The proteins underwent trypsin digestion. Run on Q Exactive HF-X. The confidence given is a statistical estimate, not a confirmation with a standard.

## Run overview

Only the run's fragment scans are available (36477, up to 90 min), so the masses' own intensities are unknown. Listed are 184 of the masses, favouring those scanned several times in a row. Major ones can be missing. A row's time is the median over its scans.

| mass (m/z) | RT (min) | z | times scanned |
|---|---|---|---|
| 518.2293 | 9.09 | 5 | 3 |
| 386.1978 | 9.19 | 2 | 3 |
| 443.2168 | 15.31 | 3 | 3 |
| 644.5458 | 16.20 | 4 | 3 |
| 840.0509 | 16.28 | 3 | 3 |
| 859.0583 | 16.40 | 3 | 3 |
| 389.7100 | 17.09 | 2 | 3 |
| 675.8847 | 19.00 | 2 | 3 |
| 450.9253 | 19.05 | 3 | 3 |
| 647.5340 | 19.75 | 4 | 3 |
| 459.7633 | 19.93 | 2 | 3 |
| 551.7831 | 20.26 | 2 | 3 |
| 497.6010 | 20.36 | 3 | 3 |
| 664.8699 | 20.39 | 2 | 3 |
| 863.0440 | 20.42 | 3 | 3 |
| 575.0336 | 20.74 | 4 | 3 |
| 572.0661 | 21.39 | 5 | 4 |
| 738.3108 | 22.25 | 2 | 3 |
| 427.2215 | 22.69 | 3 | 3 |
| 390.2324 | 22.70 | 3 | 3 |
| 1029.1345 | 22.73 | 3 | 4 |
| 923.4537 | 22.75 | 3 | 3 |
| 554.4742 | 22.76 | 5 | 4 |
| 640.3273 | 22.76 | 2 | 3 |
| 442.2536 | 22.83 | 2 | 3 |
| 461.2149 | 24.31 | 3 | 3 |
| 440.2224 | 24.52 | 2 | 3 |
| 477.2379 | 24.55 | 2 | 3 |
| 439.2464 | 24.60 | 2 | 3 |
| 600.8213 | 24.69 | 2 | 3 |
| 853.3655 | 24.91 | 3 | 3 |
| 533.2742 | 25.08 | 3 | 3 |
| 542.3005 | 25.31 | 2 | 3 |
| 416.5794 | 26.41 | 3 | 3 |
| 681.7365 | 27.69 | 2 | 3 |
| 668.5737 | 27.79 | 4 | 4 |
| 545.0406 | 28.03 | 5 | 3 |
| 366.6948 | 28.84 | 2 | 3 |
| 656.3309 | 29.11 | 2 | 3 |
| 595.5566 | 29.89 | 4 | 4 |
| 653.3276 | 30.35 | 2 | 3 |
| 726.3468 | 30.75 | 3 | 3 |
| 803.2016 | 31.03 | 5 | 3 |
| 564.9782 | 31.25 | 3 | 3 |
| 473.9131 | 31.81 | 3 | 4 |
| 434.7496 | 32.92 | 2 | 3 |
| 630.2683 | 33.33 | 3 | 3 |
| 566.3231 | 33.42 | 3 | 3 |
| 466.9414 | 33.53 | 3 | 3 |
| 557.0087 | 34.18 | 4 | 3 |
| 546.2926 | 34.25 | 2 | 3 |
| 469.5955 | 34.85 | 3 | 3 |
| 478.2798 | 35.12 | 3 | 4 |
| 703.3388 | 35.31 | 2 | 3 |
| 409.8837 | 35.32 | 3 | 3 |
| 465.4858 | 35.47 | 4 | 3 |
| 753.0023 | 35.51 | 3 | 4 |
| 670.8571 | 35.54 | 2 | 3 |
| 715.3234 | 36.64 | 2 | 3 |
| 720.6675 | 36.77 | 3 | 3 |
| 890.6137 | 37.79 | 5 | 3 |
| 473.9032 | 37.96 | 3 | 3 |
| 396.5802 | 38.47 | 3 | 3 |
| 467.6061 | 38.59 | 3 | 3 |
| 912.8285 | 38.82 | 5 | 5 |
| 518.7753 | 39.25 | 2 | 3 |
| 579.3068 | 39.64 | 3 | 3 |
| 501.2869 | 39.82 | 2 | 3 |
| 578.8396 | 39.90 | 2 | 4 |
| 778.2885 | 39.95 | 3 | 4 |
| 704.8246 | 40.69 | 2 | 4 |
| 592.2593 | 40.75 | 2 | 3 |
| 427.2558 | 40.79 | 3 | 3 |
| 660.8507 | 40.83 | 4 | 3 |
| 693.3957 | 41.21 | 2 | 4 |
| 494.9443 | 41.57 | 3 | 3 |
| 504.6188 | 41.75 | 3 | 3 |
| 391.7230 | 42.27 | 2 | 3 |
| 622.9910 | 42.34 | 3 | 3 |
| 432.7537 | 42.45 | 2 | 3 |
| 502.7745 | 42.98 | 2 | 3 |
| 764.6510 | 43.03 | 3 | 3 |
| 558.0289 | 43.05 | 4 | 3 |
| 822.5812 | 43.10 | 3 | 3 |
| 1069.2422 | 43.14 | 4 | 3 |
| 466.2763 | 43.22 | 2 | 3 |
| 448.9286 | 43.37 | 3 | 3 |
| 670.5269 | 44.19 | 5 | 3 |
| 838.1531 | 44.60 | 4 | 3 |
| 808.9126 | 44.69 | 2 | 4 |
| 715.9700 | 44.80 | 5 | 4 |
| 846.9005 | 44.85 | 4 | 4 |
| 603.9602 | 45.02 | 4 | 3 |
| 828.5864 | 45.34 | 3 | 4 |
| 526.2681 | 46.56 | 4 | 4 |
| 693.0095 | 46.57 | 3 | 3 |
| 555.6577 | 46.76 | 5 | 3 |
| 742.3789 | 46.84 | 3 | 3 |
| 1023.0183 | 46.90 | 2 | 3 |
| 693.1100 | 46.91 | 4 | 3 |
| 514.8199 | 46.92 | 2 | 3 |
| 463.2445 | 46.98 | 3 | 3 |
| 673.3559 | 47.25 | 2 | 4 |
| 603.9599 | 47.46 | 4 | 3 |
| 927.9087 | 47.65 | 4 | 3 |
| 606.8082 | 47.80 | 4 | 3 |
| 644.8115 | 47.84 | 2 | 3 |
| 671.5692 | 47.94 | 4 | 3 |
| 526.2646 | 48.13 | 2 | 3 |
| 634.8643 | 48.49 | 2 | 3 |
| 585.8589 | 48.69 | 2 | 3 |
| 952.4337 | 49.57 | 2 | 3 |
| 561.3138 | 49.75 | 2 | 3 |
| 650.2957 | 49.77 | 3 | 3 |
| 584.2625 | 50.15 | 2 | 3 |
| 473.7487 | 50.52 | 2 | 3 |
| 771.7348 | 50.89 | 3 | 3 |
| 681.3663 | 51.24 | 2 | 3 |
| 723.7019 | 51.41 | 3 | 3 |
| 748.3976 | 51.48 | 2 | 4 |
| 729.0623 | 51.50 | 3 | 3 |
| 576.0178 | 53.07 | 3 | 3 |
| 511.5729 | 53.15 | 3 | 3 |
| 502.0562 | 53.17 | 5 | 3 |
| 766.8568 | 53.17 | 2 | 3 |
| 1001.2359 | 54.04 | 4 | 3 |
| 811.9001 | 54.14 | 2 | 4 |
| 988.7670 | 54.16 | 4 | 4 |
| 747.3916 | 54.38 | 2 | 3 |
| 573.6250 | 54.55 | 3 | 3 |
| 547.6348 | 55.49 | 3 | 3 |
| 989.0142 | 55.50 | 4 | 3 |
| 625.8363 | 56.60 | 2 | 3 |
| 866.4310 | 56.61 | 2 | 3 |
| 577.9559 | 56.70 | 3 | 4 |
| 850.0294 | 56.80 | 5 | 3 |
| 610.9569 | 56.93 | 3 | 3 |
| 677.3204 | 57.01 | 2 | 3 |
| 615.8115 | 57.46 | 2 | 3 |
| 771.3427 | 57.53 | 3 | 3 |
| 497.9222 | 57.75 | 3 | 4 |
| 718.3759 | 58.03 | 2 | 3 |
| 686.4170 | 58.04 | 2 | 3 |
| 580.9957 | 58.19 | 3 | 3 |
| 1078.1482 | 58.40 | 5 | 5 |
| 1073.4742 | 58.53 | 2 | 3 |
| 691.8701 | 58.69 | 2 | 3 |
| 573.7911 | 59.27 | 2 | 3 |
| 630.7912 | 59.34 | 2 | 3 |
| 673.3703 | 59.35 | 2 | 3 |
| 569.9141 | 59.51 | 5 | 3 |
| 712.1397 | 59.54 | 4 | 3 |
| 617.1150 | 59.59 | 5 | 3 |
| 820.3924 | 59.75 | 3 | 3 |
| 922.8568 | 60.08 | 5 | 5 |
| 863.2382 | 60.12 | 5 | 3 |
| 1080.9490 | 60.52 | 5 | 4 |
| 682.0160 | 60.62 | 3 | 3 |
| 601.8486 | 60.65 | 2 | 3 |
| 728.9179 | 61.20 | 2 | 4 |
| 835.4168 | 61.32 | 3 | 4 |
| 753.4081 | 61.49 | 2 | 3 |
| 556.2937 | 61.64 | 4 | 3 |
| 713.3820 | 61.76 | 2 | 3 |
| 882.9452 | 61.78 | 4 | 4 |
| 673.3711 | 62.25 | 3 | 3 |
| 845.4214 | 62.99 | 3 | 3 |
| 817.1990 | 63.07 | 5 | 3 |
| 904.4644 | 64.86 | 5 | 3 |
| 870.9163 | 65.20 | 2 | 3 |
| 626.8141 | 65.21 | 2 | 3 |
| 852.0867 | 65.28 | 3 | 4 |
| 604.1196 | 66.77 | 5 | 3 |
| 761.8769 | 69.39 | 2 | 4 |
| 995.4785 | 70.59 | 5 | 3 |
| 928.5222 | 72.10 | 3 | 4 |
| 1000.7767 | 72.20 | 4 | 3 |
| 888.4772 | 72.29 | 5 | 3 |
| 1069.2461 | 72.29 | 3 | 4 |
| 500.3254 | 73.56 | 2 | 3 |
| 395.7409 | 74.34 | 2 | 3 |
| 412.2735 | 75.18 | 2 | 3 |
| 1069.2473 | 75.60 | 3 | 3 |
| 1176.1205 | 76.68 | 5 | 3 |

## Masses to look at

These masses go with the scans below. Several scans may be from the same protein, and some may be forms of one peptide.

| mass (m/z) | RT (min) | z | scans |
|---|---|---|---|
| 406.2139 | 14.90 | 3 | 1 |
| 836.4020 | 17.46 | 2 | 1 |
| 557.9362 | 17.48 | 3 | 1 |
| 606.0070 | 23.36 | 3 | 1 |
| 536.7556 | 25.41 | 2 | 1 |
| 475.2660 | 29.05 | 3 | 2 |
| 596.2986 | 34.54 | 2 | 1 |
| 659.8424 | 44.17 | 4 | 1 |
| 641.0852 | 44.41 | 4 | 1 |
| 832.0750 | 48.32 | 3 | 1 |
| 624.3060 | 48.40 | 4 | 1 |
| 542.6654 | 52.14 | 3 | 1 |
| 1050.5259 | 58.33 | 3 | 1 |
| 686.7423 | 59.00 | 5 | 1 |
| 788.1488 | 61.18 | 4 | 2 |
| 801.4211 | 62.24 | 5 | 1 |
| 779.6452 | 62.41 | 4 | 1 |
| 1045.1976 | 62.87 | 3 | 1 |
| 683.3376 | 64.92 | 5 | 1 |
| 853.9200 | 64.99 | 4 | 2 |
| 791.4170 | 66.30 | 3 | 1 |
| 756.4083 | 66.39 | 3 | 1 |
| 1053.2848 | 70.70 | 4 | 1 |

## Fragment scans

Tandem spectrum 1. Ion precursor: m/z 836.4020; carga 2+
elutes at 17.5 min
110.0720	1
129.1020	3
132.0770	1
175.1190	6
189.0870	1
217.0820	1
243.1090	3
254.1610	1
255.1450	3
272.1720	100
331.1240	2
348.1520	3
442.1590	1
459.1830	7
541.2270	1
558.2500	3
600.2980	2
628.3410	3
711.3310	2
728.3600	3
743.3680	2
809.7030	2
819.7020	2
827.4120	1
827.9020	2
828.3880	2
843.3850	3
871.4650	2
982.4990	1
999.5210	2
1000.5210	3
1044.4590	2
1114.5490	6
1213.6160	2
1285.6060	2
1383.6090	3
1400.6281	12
Marked peaks:
  175.12 y1 +R
  272.17 y2 +P
  628.34 y5 +QLD
  743.37 y6 +D
  871.47 y7 +K
  999.52 y8 +Q
  1114.55 y9 +D
  1213.62 y10 +V
  728.36 y12++ +NQ
  217.08 b2 +DT
  331.12 b3 +N
  459.18 b4 +Q
  558.25 b5 +V
  1044.46 b9
  1285.61 b11 +QL
  1400.63 b12 +D
  254.16 y2-H2O
  255.15 y2-NH3
  982.50 y8-NH3
  442.16 b4-NH3
  541.23 b5-NH3
  1383.61 b12-NH3
  189.09 a2
  243.11 int(NQ)
  1000.52 y8 13C
Best candidate: DTNQVDQKDQLDPR (0.99)

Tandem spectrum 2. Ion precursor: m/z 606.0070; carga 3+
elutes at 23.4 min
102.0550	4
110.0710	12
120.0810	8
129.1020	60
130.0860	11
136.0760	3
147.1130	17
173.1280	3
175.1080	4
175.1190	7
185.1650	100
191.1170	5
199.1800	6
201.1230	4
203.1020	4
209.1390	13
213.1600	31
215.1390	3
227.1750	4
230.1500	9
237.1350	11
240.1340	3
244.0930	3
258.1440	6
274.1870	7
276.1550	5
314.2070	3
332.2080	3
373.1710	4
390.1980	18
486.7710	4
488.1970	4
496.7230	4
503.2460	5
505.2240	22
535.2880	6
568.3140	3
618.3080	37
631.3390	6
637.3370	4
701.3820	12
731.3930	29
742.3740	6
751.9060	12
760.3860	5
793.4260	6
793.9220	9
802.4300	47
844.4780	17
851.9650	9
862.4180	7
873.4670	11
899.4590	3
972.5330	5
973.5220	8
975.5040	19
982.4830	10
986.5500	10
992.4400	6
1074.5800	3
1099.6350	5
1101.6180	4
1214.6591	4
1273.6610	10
Marked peaks:
  147.11 y1 +K
  276.16 y2 +E
  390.20 y3 +N
  505.22 y4 +D
  618.31 y5 +I
  731.39 y6 +L
  844.48 y7 +L
  973.52 y8 +E
  1101.62 y9 +K
  1273.66 y11 +GD
  637.34 y11++
  701.38 y12++ +K
  751.91 y13++ +T
  802.43 y14++ +T
  535.29 y14+++
  851.97 y15++ +V
  568.31 y15+++
  213.16 b2 +LV
  314.21 b3 +T
  972.53 b9
  486.77 b9++
  129.10 y1-H2O
  130.09 y1-NH3
  258.14 y2-H2O
  373.17 y3-NH3
  488.20 y4-NH3
  793.43 y14-H2O++
  793.92 y14-NH3++
  185.17 a2
  173.13 int(VT-CO)
  175.11 int(TT-CO)
  199.18 int(LL-CO)
  201.12 int(VT)
  203.10 int(TT)
  227.18 int(LL)
  230.15 int(TK)
  244.09 int(NE)
  102.06 E immonium
Best candidate: LVTTKGDKELLIDNEK (0.99)

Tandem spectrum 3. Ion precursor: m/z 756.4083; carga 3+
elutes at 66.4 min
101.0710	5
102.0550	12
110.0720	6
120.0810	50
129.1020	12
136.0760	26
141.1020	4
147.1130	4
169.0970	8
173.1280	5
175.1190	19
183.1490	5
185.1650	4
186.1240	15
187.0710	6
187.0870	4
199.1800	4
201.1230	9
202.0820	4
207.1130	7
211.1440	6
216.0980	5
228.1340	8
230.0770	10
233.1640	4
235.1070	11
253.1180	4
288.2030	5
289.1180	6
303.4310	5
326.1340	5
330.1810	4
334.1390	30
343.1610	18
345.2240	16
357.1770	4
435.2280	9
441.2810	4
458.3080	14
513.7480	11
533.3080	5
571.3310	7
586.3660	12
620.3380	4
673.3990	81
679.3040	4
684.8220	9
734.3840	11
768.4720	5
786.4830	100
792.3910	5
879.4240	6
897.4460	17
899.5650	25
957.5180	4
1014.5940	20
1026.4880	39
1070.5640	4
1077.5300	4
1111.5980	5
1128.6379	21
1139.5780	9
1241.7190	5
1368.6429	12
Marked peaks:
  175.12 y1 +R
  288.20 y2 +I
  345.22 y3 +G
  458.31 y4 +L
  586.37 y5 +Q
  673.40 y6 +S
  786.48 y7 +L
  899.57 y8 +I
  1014.59 y9 +D
  1128.64 y10 +N
  1241.72 y11 +L
  235.11 b2 +FS
  533.31 b4 +IK(+57.02)
  620.34 b5 +S
  734.38 b6 +N
  897.45 b7 +Y
  1026.49 b8 +E
  513.75 b8++
  1139.58 b9 +L
  1368.64 b11 +ND
  684.82 b11++
  441.28 y4-NH3
  768.47 y7-H2O
  330.18 b3-H2O
  207.11 a2
  173.13 int(SI-CO)
  201.12 int(SI)
  202.08 int(SN)
  216.10 int(SQ)
  228.13 int(LN)
  230.08 int(ND)
  343.16 int(LND)
  357.18 int(ELN)
  101.07 Q immonium
  102.06 E immonium
  120.08 F immonium
  136.08 Y immonium
Best candidate: FSIK(+57.02)SNYELNDILSQLGIR (0.75) / another sequence or form (0.25)

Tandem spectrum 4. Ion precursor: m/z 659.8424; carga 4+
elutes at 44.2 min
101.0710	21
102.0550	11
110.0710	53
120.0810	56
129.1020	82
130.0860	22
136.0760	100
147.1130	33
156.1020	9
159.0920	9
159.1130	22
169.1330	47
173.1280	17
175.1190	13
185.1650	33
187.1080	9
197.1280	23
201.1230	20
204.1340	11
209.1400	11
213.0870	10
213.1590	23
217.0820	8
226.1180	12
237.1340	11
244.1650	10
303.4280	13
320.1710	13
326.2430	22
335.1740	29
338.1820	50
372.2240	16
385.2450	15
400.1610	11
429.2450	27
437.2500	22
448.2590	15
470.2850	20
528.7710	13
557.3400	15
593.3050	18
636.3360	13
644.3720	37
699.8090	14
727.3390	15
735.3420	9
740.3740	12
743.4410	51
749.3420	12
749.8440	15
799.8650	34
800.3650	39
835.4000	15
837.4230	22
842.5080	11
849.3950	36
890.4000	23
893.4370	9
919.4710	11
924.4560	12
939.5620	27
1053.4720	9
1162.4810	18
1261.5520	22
Marked peaks:
  147.11 y1 +K
  372.22 y3 +PQ
  429.25 y4 +G
  557.34 y5 +K
  644.37 y6 +S
  743.44 y7 +V
  842.51 y8 +V
  939.56 y9 +P
  470.29 y9++
  201.12 b2 +SL
  338.18 b3 +H
  437.25 b4 +V
  799.87 b14++
  849.40 b15++ +V
  129.10 y1-H2O
  130.09 y1-NH3
  320.17 b3-H2O
  173.13 a2
  101.07 Q immonium
  110.07 H immonium
  120.08 F immonium
  800.37 b14++ 13C
Best candidate: SLHVLDTFDGH(+57.02)FDGVPVVSKGPQK (0.50) / SLHVLDTFDGHFD(+57.02)GVPVVSKGPQK (0.10) / SLHVLDTFD(+57.02)GHFDGVPVVSKGPQK (0.05) / SLHVLD(+57.02)TFDGHFDGVPVVSKGPQK (0.05) / another sequence or form (0.30)
Same sequence; the site is what is uncertain.

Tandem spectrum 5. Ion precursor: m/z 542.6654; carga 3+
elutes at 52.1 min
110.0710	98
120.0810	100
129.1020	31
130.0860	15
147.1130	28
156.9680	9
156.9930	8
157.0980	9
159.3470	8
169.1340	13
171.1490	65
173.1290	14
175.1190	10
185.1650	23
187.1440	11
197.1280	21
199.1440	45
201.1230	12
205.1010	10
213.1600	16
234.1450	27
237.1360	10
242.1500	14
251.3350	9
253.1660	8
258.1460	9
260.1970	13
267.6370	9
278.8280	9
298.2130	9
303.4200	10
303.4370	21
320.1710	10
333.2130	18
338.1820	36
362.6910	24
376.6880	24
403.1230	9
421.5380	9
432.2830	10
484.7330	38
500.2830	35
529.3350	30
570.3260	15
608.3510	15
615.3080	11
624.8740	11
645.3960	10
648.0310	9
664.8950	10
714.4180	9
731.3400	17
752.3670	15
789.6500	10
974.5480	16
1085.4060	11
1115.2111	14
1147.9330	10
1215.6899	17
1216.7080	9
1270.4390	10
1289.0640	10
Marked peaks:
  147.11 y1 +K
  260.20 y2 +L
  645.40 y5 +QKE
  974.55 y8 +ETV
  1215.69 y11 +GAL
  608.35 y11++
  664.90 y12++ +I
  714.42 y13++ +V
  199.14 b2 +VV
  298.21 b3 +V
  129.10 y1-H2O
  130.09 y1-NH3
  171.15 a2
  242.15 int(IGA)
Best candidate: VVVIGALETVQKELK (0.99)

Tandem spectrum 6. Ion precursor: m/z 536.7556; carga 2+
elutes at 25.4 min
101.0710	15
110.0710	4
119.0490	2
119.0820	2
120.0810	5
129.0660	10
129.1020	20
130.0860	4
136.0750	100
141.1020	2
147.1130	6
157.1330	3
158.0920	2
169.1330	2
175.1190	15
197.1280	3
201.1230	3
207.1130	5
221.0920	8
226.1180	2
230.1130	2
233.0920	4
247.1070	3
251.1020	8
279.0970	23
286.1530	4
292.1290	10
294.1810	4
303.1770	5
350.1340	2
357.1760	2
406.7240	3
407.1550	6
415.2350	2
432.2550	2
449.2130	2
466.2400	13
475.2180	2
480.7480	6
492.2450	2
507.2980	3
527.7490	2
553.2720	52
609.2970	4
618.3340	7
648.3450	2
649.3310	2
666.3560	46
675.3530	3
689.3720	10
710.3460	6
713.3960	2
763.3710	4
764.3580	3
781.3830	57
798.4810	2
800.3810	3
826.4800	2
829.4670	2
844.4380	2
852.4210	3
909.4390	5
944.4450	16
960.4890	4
Marked peaks:
  175.12 y1 +R
  303.18 y2 +Q
  466.24 y3 +Y
  553.27 y4 +S
  666.36 y5 +L
  781.38 y6 +D
  944.45 y7 +Y
  129.07 b2 +GA
  292.13 b3 +Y
  407.16 b4 +D
  158.09 y1-NH3
  286.15 y2-NH3
  449.21 y3-NH3
  648.35 y5-H2O
  649.33 y5-NH3
  763.37 y6-H2O
  764.36 y6-NH3
  101.07 a2
  527.75 p-H2O++
  201.12 int(LS)
  233.09 int(SY-H2O)
  251.10 int(SY)
  279.10 int(YD)
  350.13 int(AYD)
  492.25 int(LSYQ)
  136.08 Y immonium
Best candidate: GAYDLSYQR (0.99)

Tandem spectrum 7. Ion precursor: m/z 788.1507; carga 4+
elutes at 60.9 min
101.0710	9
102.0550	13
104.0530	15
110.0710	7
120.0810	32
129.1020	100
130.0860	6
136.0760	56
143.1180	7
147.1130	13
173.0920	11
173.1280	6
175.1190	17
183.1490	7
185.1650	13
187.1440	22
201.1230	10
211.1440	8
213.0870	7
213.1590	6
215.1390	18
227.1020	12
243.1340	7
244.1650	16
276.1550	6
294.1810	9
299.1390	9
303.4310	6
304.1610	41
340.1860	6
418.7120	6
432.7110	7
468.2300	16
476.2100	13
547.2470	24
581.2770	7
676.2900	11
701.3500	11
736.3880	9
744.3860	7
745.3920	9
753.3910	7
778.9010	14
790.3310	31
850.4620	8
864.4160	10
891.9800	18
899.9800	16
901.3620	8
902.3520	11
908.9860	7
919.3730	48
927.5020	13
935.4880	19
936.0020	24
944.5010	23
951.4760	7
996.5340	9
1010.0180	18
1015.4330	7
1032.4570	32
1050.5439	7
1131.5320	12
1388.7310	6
Marked peaks:
  175.12 y1 +R
  304.16 y2 +E
  476.21 y4 +GD
  547.25 y5 +A
  676.29 y6 +E
  790.33 y7 +N
  919.37 y8 +E
  1032.46 y9 +I
  1131.53 y10 +V
  215.14 b2 +TI
  753.39 b13++
  908.99 b16++ +PLT
  944.50 b17++ +A
  1010.02 b18++ +M
  901.36 y8-H2O
  902.35 y8-NH3
  1015.43 y9-NH3
  864.42 y16-H2O++
  744.39 b13-H2O++
  899.98 b16-H2O++
  1050.54 b19-H2O++
  187.14 a2
  173.09 int(TA)
  173.13 int(SL-CO)
  183.15 int(PL-CO)
  185.17 int(IV-CO)
  201.12 int(SL)
  211.14 int(PL)
  213.16 int(IV)
  243.13 int(IE)
  101.07 Q immonium
  102.06 E immonium
  104.05 M immonium
  110.07 H immonium
Best candidate: TILQM(+15.99)SLDHHIVTPLTAMVIENEAGDER (0.70) / TILQMSLDHHIVTPLTAM(+15.99)VIENEAGDER (0.15)
Same sequence; the site is what is uncertain.

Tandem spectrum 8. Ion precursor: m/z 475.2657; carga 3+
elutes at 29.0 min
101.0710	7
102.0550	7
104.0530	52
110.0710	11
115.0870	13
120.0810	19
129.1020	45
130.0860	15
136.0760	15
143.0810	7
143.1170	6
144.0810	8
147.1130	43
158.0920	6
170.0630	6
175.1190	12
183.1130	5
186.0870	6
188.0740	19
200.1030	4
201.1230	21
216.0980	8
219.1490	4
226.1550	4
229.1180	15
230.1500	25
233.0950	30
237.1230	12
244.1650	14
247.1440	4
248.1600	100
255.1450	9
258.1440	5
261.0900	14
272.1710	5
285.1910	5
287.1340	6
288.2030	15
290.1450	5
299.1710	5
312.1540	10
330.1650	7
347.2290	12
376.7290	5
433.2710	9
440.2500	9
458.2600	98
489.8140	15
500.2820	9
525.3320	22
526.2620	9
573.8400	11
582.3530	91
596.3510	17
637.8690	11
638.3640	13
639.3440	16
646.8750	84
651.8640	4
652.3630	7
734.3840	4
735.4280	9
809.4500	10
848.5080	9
Marked peaks:
  175.12 y1 +R
  272.17 y2 +P
  596.35 y5 +PIN
  376.73 y6++ +R
  433.27 y7++ +I
  489.81 y8++ +L
  525.33 y9++ +A
  582.35 y10++ +N
  646.88 y11++ +E
  261.09 b2 +ME
  158.09 y1-NH3
  255.15 y2-NH3
  735.43 y6-NH3
  848.51 y7-NH3
  573.84 y10-NH3++
  637.87 y11-H2O++
  638.36 y11-NH3++
  233.10 a2
  299.17 int(NAL)
  102.06 E immonium
  104.05 M immonium
Best candidate: MENALIRPINPR (0.99)

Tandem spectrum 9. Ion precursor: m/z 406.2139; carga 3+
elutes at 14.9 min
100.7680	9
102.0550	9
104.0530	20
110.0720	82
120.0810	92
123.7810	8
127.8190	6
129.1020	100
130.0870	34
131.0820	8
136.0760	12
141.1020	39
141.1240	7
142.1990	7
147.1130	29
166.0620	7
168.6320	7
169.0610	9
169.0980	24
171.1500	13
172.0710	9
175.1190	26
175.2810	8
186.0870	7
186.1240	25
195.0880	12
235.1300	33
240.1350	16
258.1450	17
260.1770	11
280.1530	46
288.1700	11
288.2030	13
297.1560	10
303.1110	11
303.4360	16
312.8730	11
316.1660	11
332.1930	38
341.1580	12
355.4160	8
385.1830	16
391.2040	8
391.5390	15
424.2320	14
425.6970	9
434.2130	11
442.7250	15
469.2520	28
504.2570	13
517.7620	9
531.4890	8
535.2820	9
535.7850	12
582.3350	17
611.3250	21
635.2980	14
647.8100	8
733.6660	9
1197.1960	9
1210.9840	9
Marked peaks:
  147.11 y1 +K
  332.19 y3 +GQ
  469.25 y4 +H
  235.13 y4++
  582.34 y5 +L
  442.73 y8++ +NGM
  535.28 y9++ +K(+57.02)
  504.26 b4
  635.30 b5 +M
  129.10 y1-H2O
  130.09 y1-NH3
  258.15 y2-NH3
  316.17 b2-NH3
  172.07 int(NG)
  186.09 int(GQ)
  195.09 int(HG)
  303.11 int(NGM)
  104.05 M immonium
  110.07 H immonium
  120.08 F immonium
Best candidate: FK(+57.02)NGMLHGQK (0.85) / another sequence or form (0.15)

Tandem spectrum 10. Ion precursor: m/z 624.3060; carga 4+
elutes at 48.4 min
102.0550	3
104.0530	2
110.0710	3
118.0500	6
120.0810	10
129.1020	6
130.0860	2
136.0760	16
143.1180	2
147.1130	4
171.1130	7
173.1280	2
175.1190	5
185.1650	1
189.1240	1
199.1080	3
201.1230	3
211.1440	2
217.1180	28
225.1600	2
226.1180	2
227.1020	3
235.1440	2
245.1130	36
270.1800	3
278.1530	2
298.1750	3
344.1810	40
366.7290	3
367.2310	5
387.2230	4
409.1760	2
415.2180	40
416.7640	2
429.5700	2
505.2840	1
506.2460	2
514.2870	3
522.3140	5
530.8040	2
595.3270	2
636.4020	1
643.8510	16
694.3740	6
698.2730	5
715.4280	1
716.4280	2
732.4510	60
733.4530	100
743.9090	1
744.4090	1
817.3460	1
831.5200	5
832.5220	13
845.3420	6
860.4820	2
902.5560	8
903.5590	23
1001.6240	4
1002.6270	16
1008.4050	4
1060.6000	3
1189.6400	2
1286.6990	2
Marked peaks:
  147.11 y1 +K
  278.15 y2 +M
  506.25 y4 +PM
  860.48 y7 +VRV
  1060.60 y9 +TV
  530.80 y9++
  1189.64 y10 +E
  595.33 y10++
  1286.70 y11 +P
  643.85 y11++
  429.57 y11+++
  694.37 y12++ +T
  743.91 y13++ +V
  698.27 b6
  845.34 b7 +F
  1008.41 b8 +Y
  129.10 y1-H2O
  130.09 y1-NH3
  245.11 y4-NH3++
  817.35 a7
  298.18 int(VTP)
  102.06 E immonium
  104.05 M immonium
  110.07 H immonium
  120.08 F immonium
  136.08 Y immonium
  744.41 y13++ 13C
Best candidate: STHEQDFYVTPETVVRVPMMK (0.99)

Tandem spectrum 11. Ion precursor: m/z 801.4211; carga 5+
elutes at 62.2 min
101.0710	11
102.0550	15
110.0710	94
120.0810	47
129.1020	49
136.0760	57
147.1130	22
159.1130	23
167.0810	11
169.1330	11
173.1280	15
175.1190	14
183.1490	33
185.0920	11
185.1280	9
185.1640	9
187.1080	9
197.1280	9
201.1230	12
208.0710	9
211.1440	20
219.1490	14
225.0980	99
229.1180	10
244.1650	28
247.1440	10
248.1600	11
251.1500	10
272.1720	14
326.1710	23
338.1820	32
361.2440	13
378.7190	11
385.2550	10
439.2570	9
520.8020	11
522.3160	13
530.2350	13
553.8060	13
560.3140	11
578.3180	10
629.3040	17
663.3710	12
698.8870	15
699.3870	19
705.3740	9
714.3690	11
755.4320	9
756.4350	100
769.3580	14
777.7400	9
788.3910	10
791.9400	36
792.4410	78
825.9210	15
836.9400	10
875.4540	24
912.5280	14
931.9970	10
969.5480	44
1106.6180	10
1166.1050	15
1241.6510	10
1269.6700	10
Marked peaks:
  175.12 y1 +R
  560.31 y5
  756.44 y7 +PV
  378.72 y7++
  912.53 y9 +GV
  969.55 y10 +G
  553.81 y11++ +H
  1269.67 y12 +Y
  825.92 y15++ +AFY
  875.45 y16++ +V
  932.00 y17++ +L
  1166.11 y21++
  777.74 y21+++
  225.10 b2 +SH
  338.18 b3 +L
  836.94 b15++
  714.37 b19+++
  159.11 int(SV-CO)
  167.08 int(PS-H2O)
  169.13 int(VP-CO)
  173.13 int(SI-CO)
  185.09 int(PS)
  187.11 int(SV)
  197.13 int(VP)
  201.12 int(SI)
  219.15 int(VF-CO)
  247.14 int(VF)
  251.15 int(HL)
  110.07 H immonium
  120.08 F immonium
  136.08 Y immonium
Best candidate: SHLTSISVFVDHHLVPSFHLVAFYYHGGVPVANSLR (0.90)

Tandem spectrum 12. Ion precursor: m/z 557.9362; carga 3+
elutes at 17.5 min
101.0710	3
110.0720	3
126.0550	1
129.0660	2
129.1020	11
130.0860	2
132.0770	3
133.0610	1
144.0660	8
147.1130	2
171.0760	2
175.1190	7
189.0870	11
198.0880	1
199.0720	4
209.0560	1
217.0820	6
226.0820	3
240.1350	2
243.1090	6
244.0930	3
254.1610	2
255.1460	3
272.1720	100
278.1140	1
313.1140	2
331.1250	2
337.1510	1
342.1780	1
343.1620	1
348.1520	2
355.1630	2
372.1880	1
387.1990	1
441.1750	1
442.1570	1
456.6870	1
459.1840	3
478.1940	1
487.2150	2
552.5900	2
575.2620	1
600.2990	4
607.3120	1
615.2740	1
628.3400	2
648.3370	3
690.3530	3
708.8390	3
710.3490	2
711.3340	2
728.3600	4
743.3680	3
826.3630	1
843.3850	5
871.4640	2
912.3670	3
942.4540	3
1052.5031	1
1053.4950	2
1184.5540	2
Same neutral mass as scan 1, in a different charge state and at about the same time. The peaks in common include that scan's b3, b4, y1, y2, y5, y6, y7 and y12++.
Marked peaks:
  175.12 y1 +R
  272.17 y2 +P
  387.20 y3 +D
  628.34 y5 +QL
  743.37 y6 +D
  372.19 y6++
  871.46 y7 +K
  607.31 y10++ +VDQ
  728.36 y12++ +NQ
  217.08 b2 +DT
  331.13 b3 +N
  459.18 b4 +Q
  254.16 y2-H2O
  255.15 y2-NH3
  199.07 b2-H2O
  313.11 b3-H2O
  441.18 b4-H2O
  442.16 b4-NH3
  189.09 a2
  243.11 int(NQ)
  244.09 int(DQ)
  342.18 int(NQV)
  343.16 int(QVD)
  487.22 int(DQKD)
  101.07 Q immonium
Best candidate: DTNQVDQKDQLDPR (0.99)

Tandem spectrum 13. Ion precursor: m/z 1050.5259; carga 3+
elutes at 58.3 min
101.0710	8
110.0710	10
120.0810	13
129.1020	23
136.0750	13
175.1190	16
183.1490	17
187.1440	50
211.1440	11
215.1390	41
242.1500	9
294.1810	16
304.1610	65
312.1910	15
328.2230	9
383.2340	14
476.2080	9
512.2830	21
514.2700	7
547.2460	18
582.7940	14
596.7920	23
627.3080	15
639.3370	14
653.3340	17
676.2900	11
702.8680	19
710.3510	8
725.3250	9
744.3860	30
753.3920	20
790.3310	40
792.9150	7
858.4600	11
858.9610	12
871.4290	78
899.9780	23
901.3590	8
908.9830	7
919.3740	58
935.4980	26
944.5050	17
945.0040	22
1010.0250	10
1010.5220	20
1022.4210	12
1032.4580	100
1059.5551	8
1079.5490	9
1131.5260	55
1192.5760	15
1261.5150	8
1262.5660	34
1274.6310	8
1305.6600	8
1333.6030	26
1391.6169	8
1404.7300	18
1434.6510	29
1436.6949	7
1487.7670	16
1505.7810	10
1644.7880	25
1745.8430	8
Marked peaks:
  175.12 y1 +R
  304.16 y2 +E
  476.21 y4 +GD
  547.25 y5 +A
  676.29 y6 +E
  790.33 y7 +N
  919.37 y8 +E
  1032.46 y9 +I
  1131.53 y10 +V
  1262.57 y11 +M
  1333.60 y12 +A
  1434.65 y13 +T
  1644.79 y15 +PL
  1745.84 y16 +T
  215.14 b2 +TI
  328.22 b3 +L
  1192.58 b10
  596.79 b10++
  1305.66 b11 +I
  653.33 b11++
  1404.73 b12 +V
  702.87 b12++
  1505.78 b13 +T
  753.39 b13++
  858.46 b15++ +PL
  908.98 b16++ +T
  944.51 b17++ +A
  1010.03 b18++ +M
  1059.56 b19++ +V
  901.36 y8-H2O
  1487.77 b13-H2O
  744.39 b13-H2O++
  792.92 b14-H2O++
  899.98 b16-H2O++
  935.50 b17-H2O++
  187.14 a2
  183.15 int(PL-CO)
  211.14 int(PL)
  242.15 int(LQ)
  294.18 int(TPL-H2O)
  312.19 int(TPL)
  514.27 int(PLTAM)
  101.07 Q immonium
  110.07 H immonium
  858.96 b15++ 13C
  945.00 b17++ 13C
  1010.52 b18++ 13C
Best candidate: TILQM(+15.99)SLDHHIVTPLTAMVIENEAGDER (0.99)

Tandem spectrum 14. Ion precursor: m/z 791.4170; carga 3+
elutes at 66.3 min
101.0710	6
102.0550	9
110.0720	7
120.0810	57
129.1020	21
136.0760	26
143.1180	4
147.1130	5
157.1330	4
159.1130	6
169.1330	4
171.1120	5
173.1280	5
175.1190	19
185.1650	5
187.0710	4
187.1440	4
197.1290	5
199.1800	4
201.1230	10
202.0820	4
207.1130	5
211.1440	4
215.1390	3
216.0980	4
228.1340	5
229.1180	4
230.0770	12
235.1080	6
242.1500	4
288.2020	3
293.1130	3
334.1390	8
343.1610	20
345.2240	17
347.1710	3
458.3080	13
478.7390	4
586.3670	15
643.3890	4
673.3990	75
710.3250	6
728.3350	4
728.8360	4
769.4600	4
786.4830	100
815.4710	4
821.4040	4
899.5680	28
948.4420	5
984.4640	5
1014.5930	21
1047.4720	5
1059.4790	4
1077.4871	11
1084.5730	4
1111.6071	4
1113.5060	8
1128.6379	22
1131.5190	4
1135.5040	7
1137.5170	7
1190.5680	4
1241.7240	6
Marked peaks:
  175.12 y1 +R
  288.20 y2 +I
  345.22 y3 +G
  458.31 y4 +L
  586.37 y5 +Q
  673.40 y6 +S
  786.48 y7 +L
  899.57 y8 +I
  1014.59 y9 +D
  1128.64 y10 +N
  1241.72 y11 +L
  235.11 b2 +FS
  1131.52 b8
  769.46 y7-NH3
  1111.61 y10-NH3
  821.40 b6-H2O
  984.46 b7-H2O
  1113.51 b8-H2O
  728.34 b11-H2O++
  207.11 a2
  143.12 int(LG-CO)
  171.11 int(LG)
  173.13 int(SI-CO)
  201.12 int(SI)
  202.08 int(SN)
  216.10 int(SQ)
  228.13 int(LN)
  229.12 int(DI)
  230.08 int(ND)
  242.15 int(QL)
  293.11 int(YE)
  343.16 int(LND)
  101.07 Q immonium
  102.06 E immonium
  120.08 F immonium
  136.08 Y immonium
  728.84 b11-H2O++ 13C
Best candidate: FSIK(+162.05)SNYELNDILSQLGIR (0.90)

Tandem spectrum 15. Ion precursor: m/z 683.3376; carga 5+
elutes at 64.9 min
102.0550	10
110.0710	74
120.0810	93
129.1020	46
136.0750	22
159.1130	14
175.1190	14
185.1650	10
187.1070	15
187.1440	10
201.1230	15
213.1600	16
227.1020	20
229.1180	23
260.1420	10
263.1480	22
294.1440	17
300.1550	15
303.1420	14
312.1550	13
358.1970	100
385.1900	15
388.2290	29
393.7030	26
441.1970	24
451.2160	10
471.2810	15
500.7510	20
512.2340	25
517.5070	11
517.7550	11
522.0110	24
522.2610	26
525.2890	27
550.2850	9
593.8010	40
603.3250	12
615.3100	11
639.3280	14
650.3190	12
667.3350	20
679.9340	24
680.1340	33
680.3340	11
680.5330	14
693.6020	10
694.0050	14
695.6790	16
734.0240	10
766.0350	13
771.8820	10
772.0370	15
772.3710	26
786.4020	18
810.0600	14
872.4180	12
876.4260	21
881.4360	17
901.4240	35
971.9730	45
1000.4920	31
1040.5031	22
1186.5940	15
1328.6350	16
Marked peaks:
  175.12 y1 +R
  388.23 y3 +NV
  525.29 y4 +H
  263.15 y4++
  639.33 y5 +N
  786.40 y6 +F
  393.70 y6++
  901.42 y7 +D
  451.22 y7++
  1000.49 y8 +V
  500.75 y8++
  550.29 y9++ +V
  1186.59 y10 +S
  593.80 y10++
  667.34 y11++ +F
  695.68 y17+++
  734.02 y18+++ +D
  772.37 y19+++ +D
  810.06 y20+++ +L
  881.44 y22+++ +TI
  312.16 b3 +(-17.03)-QTV
  441.20 b4 +E
  512.23 b5 +A
  872.42 b8 +MKT
  1328.64 b12
  971.97 b17++
  1040.50 b18++ +H
  694.01 b18+++
  772.04 b20+++ +FS
  876.43 b23+++ +VVD
  385.19 y6-NH3++
  294.14 b3-H2O
  679.93 p-NH3^5
  159.11 int(SV-CO)
  187.11 int(SV)
  201.12 int(TV)
  229.12 int(VE)
  260.14 int(MK)
  300.16 int(VEA)
  102.06 E immonium
  110.07 H immonium
  120.08 F immonium
  680.13 p-NH3^5 13C
  680.33 p-NH3^5 13C2
  680.53 p-NH3^5 13C3
Best candidate: (-17.03)-QTVEAMKTILDDLRTEDHFSVVDFNHNVR (0.99)

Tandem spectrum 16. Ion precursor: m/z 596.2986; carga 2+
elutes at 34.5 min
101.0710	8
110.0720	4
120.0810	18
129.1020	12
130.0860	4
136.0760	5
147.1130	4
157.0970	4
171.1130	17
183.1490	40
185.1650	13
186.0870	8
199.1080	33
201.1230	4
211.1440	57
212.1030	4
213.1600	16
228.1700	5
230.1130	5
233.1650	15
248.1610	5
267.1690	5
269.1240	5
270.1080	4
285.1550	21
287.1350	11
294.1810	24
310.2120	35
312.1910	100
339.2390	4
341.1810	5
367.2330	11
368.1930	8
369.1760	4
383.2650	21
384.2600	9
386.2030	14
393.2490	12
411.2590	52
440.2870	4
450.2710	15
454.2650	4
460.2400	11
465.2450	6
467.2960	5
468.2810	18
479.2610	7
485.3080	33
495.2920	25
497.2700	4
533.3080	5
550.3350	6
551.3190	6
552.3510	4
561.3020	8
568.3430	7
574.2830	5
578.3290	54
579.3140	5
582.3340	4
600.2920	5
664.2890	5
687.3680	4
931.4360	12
Marked peaks:
  147.11 y1 +K
  248.16 y2 +T
  460.24 y4 +PD
  574.28 y5 +N
  687.37 y6 +I
  931.44 y8 +DE
  129.10 y1-H2O
  130.09 y1-NH3
  233.17 a2
  120.08 F immonium
Best candidate: LFDEINPDTK (0.90)

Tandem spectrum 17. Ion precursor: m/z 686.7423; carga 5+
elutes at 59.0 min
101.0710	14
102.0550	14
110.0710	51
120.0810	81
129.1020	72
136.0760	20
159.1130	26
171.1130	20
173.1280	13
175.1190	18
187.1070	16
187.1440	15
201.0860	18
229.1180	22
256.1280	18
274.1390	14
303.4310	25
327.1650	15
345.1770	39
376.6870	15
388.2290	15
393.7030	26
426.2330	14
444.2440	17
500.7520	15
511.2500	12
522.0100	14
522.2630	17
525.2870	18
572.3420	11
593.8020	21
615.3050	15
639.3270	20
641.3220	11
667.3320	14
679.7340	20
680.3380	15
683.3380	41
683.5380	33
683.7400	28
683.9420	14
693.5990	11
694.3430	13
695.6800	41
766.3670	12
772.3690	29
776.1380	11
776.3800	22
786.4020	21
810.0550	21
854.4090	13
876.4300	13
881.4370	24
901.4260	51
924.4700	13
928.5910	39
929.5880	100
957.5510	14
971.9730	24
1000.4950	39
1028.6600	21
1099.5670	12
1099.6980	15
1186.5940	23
Relative to scan 15, this peptide measures about 17.02 Da heavier. Recurring here: that scan's y8++, y10, y10++, y11++, y17+++, y19+++, y20+++ and y22+++.
Marked peaks:
  175.12 y1 +R
  388.23 y3 +NV
  525.29 y4 +H
  639.33 y5 +N
  786.40 y6 +F
  393.70 y6++
  901.43 y7 +D
  1000.50 y8 +V
  500.75 y8++
  1099.57 y9 +V
  1186.59 y10 +S
  593.80 y10++
  667.33 y11++ +F
  695.68 y17+++
  772.37 y19+++ +DD
  810.06 y20+++ +L
  881.44 y22+++ +TI
  511.25 b5-H2O
  971.97 b17-NH3++
  101.07 a1
  683.34 p-NH3^5
  159.11 int(SV-CO)
  187.11 int(SV)
  201.09 int(EA)
  229.12 int(VE)
  102.06 E immonium
  110.07 H immonium
  120.08 F immonium
  683.54 p-NH3^5 13C
  683.74 p-NH3^5 13C2
  683.94 p-NH3^5 13C3
Best candidate: QTVEAMKTILDDLRTEDHFSVVDFNHNVR (0.99)
Likely co-fragmented peptide: SSVAVPYVIVPLK (2+), giving b3 274.14, b4 345.18, b5 444.24, y8 928.59

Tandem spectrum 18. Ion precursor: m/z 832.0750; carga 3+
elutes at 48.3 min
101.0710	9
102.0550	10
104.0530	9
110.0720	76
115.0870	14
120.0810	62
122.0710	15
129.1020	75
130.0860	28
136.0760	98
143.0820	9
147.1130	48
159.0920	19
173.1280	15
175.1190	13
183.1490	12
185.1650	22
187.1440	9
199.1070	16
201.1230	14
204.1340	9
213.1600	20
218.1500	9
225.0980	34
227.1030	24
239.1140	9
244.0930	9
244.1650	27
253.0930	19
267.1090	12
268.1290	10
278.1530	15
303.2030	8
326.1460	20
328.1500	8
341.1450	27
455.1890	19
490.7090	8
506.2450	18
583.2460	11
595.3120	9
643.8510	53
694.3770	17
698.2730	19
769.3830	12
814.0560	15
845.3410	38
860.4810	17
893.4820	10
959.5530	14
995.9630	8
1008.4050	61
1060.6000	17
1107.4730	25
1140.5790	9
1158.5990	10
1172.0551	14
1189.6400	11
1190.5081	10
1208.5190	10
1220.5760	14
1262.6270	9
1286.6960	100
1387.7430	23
Same neutral mass as scan 10, in a different charge state and at about the same time. Shared peaks include that scan's y2, y4, y7, y9, y10, y11, y11++ and y12++.
Marked peaks:
  147.11 y1 +K
  278.15 y2 +M
  506.25 y4 +PM
  860.48 y7 +VRV
  959.55 y8 +V
  1060.60 y9 +T
  1189.64 y10 +E
  1286.70 y11 +P
  643.85 y11++
  1387.74 y12 +T
  694.38 y12++
  769.38 y19+++
  326.15 b3 +STH
  455.19 b4 +E
  583.25 b5 +Q
  698.27 b6 +D
  845.34 b7 +F
  1008.41 b8 +Y
  1107.47 b9 +V
  1208.52 b10 +T
  129.10 y1-H2O
  130.09 y1-NH3
  1190.51 b10-H2O
  173.13 int(VT-CO)
  199.11 int(TP)
  201.12 int(VT)
  227.10 int(PE)
  239.11 int(TH)
  244.09 int(QD)
  267.11 int(HE)
  328.15 int(TPE)
  101.07 Q immonium
  102.06 E immonium
  104.05 M immonium
  110.07 H immonium
  120.08 F immonium
  136.08 Y immonium
Best candidate: STHEQDFYVTPETVVRVPMMK (0.99)

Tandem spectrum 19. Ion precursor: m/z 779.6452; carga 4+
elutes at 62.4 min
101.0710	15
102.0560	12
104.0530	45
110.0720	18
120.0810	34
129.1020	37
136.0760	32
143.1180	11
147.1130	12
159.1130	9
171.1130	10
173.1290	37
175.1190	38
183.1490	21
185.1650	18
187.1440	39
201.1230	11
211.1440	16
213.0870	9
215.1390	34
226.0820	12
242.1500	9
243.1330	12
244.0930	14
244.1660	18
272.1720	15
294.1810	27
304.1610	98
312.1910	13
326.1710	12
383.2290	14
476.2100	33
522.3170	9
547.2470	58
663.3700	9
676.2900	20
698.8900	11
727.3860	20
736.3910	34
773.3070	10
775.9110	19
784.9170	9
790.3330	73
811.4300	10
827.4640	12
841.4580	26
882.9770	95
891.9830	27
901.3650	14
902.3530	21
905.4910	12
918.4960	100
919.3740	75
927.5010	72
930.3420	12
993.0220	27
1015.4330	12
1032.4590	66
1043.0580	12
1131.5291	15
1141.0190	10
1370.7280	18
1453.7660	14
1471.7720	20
Marked peaks:
  175.12 y1 +R
  304.16 y2 +E
  476.21 y4 +GD
  547.25 y5 +A
  676.29 y6 +E
  790.33 y7 +N
  919.37 y8 +E
  1032.46 y9 +I
  1131.53 y10 +V
  215.14 b2 +TI
  1370.73 b12
  1471.77 b13 +T
  736.39 b13++
  784.92 b14++ +P
  841.46 b15++ +L
  891.98 b16++ +T
  927.50 b17++ +A
  993.02 b18++ +M
  773.31 y7-NH3
  901.37 y8-H2O
  902.35 y8-NH3
  1015.43 y9-NH3
  1453.77 b13-H2O
  727.39 b13-H2O++
  775.91 b14-H2O++
  882.98 b16-H2O++
  918.50 b17-H2O++
  187.14 a2
  173.13 int(SL-CO)
  183.15 int(PL-CO)
  201.12 int(SL)
  211.14 int(PL)
  226.08 int(EN-H2O)
  242.15 int(LQ)
  243.13 int(IE)
  244.09 int(EN)
  294.18 int(TPL-H2O)
  312.19 int(TPL)
  383.23 int(PLTA)
  101.07 Q immonium
  102.06 E immonium
  104.05 M immonium
  110.07 H immonium
Best candidate: TILQMSLD(-18.01)HHIVTPLTAMVIENEAGDER (0.45) / TILQMS(-18.01)LDHHIVTPLTAMVIENEAGDER (0.25) / TILQMSLDHHIVT(-18.01)PLTAMVIENEAGDER (0.10) / another sequence or form (0.20)
Same sequence; the site is what is uncertain.

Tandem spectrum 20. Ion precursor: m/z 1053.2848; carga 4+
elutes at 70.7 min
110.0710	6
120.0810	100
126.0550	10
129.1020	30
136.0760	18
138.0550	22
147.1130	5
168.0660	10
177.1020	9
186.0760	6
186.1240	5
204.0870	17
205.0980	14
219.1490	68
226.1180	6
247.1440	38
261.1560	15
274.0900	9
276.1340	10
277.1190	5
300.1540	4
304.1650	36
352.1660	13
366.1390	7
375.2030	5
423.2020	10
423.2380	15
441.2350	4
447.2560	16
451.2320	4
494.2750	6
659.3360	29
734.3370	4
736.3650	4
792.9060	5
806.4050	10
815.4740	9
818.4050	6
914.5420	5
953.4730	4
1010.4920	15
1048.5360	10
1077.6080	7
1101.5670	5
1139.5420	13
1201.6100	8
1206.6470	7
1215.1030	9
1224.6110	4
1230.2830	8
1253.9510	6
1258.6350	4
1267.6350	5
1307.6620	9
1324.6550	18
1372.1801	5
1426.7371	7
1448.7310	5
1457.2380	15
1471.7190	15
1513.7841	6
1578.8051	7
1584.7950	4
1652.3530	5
Marked peaks:
  147.11 y1 +K
  261.16 y2 +N
  447.26 y4 +SV
  659.34 y6 +PD
  806.41 y7 +F
  953.47 y8 +F
  1010.49 y9 +G
  1139.54 y10 +E
  1267.64 y11 +K
  1324.66 y12 +G
  1471.72 y13 +F
  736.37 y13++
  1584.80 y14 +L
  792.91 y14++
  1048.54 y19++
  1215.10 y22++ +GFE
  1307.66 y24++ +GK
  1372.18 y25++ +E
  1457.24 y27++ +GL
  1513.78 y28++ +I
  1101.57 y30+++ +FE
  1230.28 y34+++
  1253.95 y35+++ +A
  247.14 b2 +VF
  304.17 b3 +G
  451.23 b4 +F
  129.10 y1-H2O
  1448.73 y27-NH3++
  219.15 a2
  423.24 a4
  177.10 int(FG-CO)
  186.12 int(GK)
  205.10 int(FG)
  276.13 int(GFA)
  277.12 int(FE)
  300.15 int(ADL)
  352.17 int(FGF)
  423.20 int(FGFA)
  441.24 int(EPTL)
  120.08 F immonium
Best candidate: VFGFASADLFEIGLEGKGFEPTLEALFGKEGFFPDSVNK (0.99)

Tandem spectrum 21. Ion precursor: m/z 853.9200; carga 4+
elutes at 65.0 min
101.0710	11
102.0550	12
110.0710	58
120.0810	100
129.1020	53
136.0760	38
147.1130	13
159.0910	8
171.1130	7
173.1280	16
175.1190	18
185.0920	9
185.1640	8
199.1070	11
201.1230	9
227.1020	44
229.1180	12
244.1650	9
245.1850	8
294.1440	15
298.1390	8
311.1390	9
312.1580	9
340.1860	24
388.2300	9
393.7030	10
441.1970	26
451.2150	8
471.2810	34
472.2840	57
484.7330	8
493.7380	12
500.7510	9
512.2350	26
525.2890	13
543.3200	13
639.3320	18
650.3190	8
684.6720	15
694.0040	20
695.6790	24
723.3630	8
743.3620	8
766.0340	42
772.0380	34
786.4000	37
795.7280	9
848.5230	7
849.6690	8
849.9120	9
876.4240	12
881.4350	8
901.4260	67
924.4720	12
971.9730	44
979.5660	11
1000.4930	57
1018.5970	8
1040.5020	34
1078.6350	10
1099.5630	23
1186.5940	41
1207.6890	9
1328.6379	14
The same neutral mass as scan 15, in a different charge state and at about the same time. Shared peaks include scan 15's y6++, y7, y7++, y8, y8++, y10, y17+++ and y22+++.
Marked peaks:
  175.12 y1 +R
  388.23 y3 +NV
  525.29 y4 +H
  639.33 y5 +N
  786.40 y6 +F
  393.70 y6++
  901.43 y7 +D
  451.22 y7++
  1000.49 y8 +V
  500.75 y8++
  1099.56 y9 +V
  1186.59 y10 +S
  695.68 y17+++
  881.44 y22+++
  312.16 b3 +(-17.03)-QTV
  441.20 b4 +E
  512.24 b5 +A
  1328.64 b12
  971.97 b17++
  1040.50 b18++ +H
  694.00 b18+++
  772.04 b20+++ +FS
  876.42 b23+++ +VVD
  294.14 b3-H2O
  185.09 a2
  849.67 p-NH3++++
  173.13 int(TV-CO)
  201.12 int(TV)
  229.12 int(VE)
  101.07 Q immonium
  102.06 E immonium
  110.07 H immonium
  120.08 F immonium
Best candidate: (-17.03)-QTVEAMKTILDDLRTEDHFSVVDFNHNVR (0.99)

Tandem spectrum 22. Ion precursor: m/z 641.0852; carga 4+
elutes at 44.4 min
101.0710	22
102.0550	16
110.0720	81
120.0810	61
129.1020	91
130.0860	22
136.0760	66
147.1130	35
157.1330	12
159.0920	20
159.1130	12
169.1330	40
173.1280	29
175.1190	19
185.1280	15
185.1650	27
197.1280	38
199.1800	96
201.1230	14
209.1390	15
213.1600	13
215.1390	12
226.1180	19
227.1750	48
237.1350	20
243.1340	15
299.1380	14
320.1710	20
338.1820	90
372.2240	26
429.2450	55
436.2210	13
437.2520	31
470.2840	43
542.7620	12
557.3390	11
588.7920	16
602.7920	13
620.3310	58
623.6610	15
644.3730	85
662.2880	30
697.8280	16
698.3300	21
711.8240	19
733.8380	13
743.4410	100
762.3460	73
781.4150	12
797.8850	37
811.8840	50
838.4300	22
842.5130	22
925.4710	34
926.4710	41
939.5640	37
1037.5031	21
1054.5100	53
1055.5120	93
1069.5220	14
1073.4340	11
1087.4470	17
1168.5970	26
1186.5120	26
Marked peaks:
  147.11 y1 +K
  372.22 y3 +PQ
  429.25 y4 +G
  557.34 y5 +K
  644.37 y6 +S
  743.44 y7 +V
  842.51 y8 +V
  939.56 y9 +P
  470.28 y9++
  201.12 b2 +SL
  338.18 b3 +H
  437.25 b4 +V
  602.79 b11++
  733.84 b13++ +FD
  762.35 b14++ +G
  811.88 b15++ +V
  129.10 y1-H2O
  130.09 y1-NH3
  320.17 b3-H2O
  173.13 a2
  169.13 int(VP-CO)
  185.17 int(VL-CO)
  197.13 int(VP)
  209.14 int(HV-CO)
  213.16 int(VL)
  226.12 int(PQ)
  237.14 int(HV)
  101.07 Q immonium
  110.07 H immonium
  120.08 F immonium
Best candidate: SLHVLDTFD(-18.01)GHFDGVPVVSKGPQK (0.30) / SLHVLD(-18.01)TFDGHFDGVPVVSKGPQK (0.25) / SLHVLDT(-18.01)FDGHFDGVPVVSKGPQK (0.25) / SLHVLDTFDGHFD(-18.01)GVPVVSKGPQK (0.05) / another sequence or form (0.15)
Same sequence; the site is what is uncertain.

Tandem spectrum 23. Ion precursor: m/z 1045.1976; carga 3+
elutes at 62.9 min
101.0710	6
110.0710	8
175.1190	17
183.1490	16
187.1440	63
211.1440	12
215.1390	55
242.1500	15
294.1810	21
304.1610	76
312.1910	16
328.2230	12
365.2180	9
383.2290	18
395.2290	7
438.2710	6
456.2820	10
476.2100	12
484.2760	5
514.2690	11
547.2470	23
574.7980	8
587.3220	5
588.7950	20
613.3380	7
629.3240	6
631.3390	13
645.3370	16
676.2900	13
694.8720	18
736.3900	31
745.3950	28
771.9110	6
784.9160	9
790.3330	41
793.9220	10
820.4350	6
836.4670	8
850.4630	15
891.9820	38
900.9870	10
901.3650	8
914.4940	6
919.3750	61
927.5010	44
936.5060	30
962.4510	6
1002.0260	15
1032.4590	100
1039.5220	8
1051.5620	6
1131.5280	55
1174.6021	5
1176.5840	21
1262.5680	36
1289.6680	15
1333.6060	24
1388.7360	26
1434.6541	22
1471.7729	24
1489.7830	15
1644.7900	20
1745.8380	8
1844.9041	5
Against scan 13, the neutral mass is about 15.98 Da lighter. Shared peaks include scan 13's y8, y9, y10, y11, y12, y13, y15 and y16. Shifted by that mass, divided by the ion's charge: that scan's b10 to 1176.58, b10++ to 588.80, b11 to 1289.67, b11++ to 645.34, b12 to 1388.74.
Marked peaks:
  175.12 y1 +R
  304.16 y2 +E
  476.21 y4 +GD
  547.25 y5 +A
  676.29 y6 +E
  790.33 y7 +N
  919.38 y8 +E
  1032.46 y9 +I
  1131.53 y10 +V
  1262.57 y11 +M
  1333.61 y12 +A
  1434.65 y13 +T
  1644.79 y15 +PL
  1745.84 y16 +T
  1844.90 y17 +V
  215.14 b2 +TI
  328.22 b3 +L
  456.28 b4 +Q
  587.32 b5 +M
  1039.52 b9
  1176.58 b10 +H
  588.80 b10++
  1289.67 b11 +I
  645.34 b11++
  1388.74 b12 +V
  694.87 b12++
  1489.78 b13 +T
  745.40 b13++
  793.92 b14++ +P
  850.46 b15++ +L
  900.99 b16++ +T
  936.51 b17++ +A
  1002.03 b18++ +M
  1051.56 b19++ +V
  901.37 y8-H2O
  438.27 b4-H2O
  1471.77 b13-H2O
  736.39 b13-H2O++
  784.92 b14-H2O++
  891.98 b16-H2O++
  927.50 b17-H2O++
  187.14 a2
  183.15 int(PL-CO)
  211.14 int(PL)
  242.15 int(LQ)
  294.18 int(TPL-H2O)
  312.19 int(TPL)
  383.23 int(PLTA)
  514.27 int(PLTAM)
  613.34 int(PLTAMV)
  101.07 Q immonium
  110.07 H immonium
Best candidate: TILQMSLDHHIVTPLTAMVIENEAGDER (0.99)

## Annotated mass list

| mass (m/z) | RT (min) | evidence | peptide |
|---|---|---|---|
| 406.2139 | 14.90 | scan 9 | FK(+57.02)NGMLHGQK |
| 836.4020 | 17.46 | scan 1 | DTNQVDQKDQLDPR |
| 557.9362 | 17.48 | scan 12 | DTNQVDQKDQLDPR |
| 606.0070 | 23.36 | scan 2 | LVTTKGDKELLIDNEK |
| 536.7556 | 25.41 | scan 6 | GAYDLSYQR |
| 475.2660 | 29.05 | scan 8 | MENALIRPINPR |
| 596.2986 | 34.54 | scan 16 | LFDEINPDTK |
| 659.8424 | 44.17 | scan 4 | SLHVLDTFDGH(+57.02)FDGVPVVSKGPQK (uncertain) |
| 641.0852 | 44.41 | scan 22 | SLHVLDTFD(-18.01)GHFDGVPVVSKGPQK (site uncertain) |
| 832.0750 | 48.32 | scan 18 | STHEQDFYVTPETVVRVPMMK |
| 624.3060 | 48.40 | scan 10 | STHEQDFYVTPETVVRVPMMK |
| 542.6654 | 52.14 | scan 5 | VVVIGALETVQKELK |
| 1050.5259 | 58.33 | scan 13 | TILQM(+15.99)SLDHHIVTPLTAMVIENEAGDER |
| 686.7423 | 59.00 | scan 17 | QTVEAMKTILDDLRTEDHFSVVDFNHNVR |
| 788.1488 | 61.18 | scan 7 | TILQM(+15.99)SLDHHIVTPLTAMVIENEAGDER (site uncertain) |
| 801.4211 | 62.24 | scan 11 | SHLTSISVFVDHHLVPSFHLVAFYYHGGVPVANSLR |
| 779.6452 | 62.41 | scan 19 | TILQMSLD(-18.01)HHIVTPLTAMVIENEAGDER (site uncertain) |
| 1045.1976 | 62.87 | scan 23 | TILQMSLDHHIVTPLTAMVIENEAGDER |
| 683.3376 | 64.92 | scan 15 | (-17.03)-QTVEAMKTILDDLRTEDHFSVVDFNHNVR |
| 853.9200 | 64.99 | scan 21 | (-17.03)-QTVEAMKTILDDLRTEDHFSVVDFNHNVR |
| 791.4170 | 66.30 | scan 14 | FSIK(+162.05)SNYELNDILSQLGIR |
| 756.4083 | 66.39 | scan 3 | FSIK(+57.02)SNYELNDILSQLGIR (uncertain) |
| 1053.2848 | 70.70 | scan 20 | VFGFASADLFEIGLEGKGFEPTLEALFGKEGFFPDSVNK |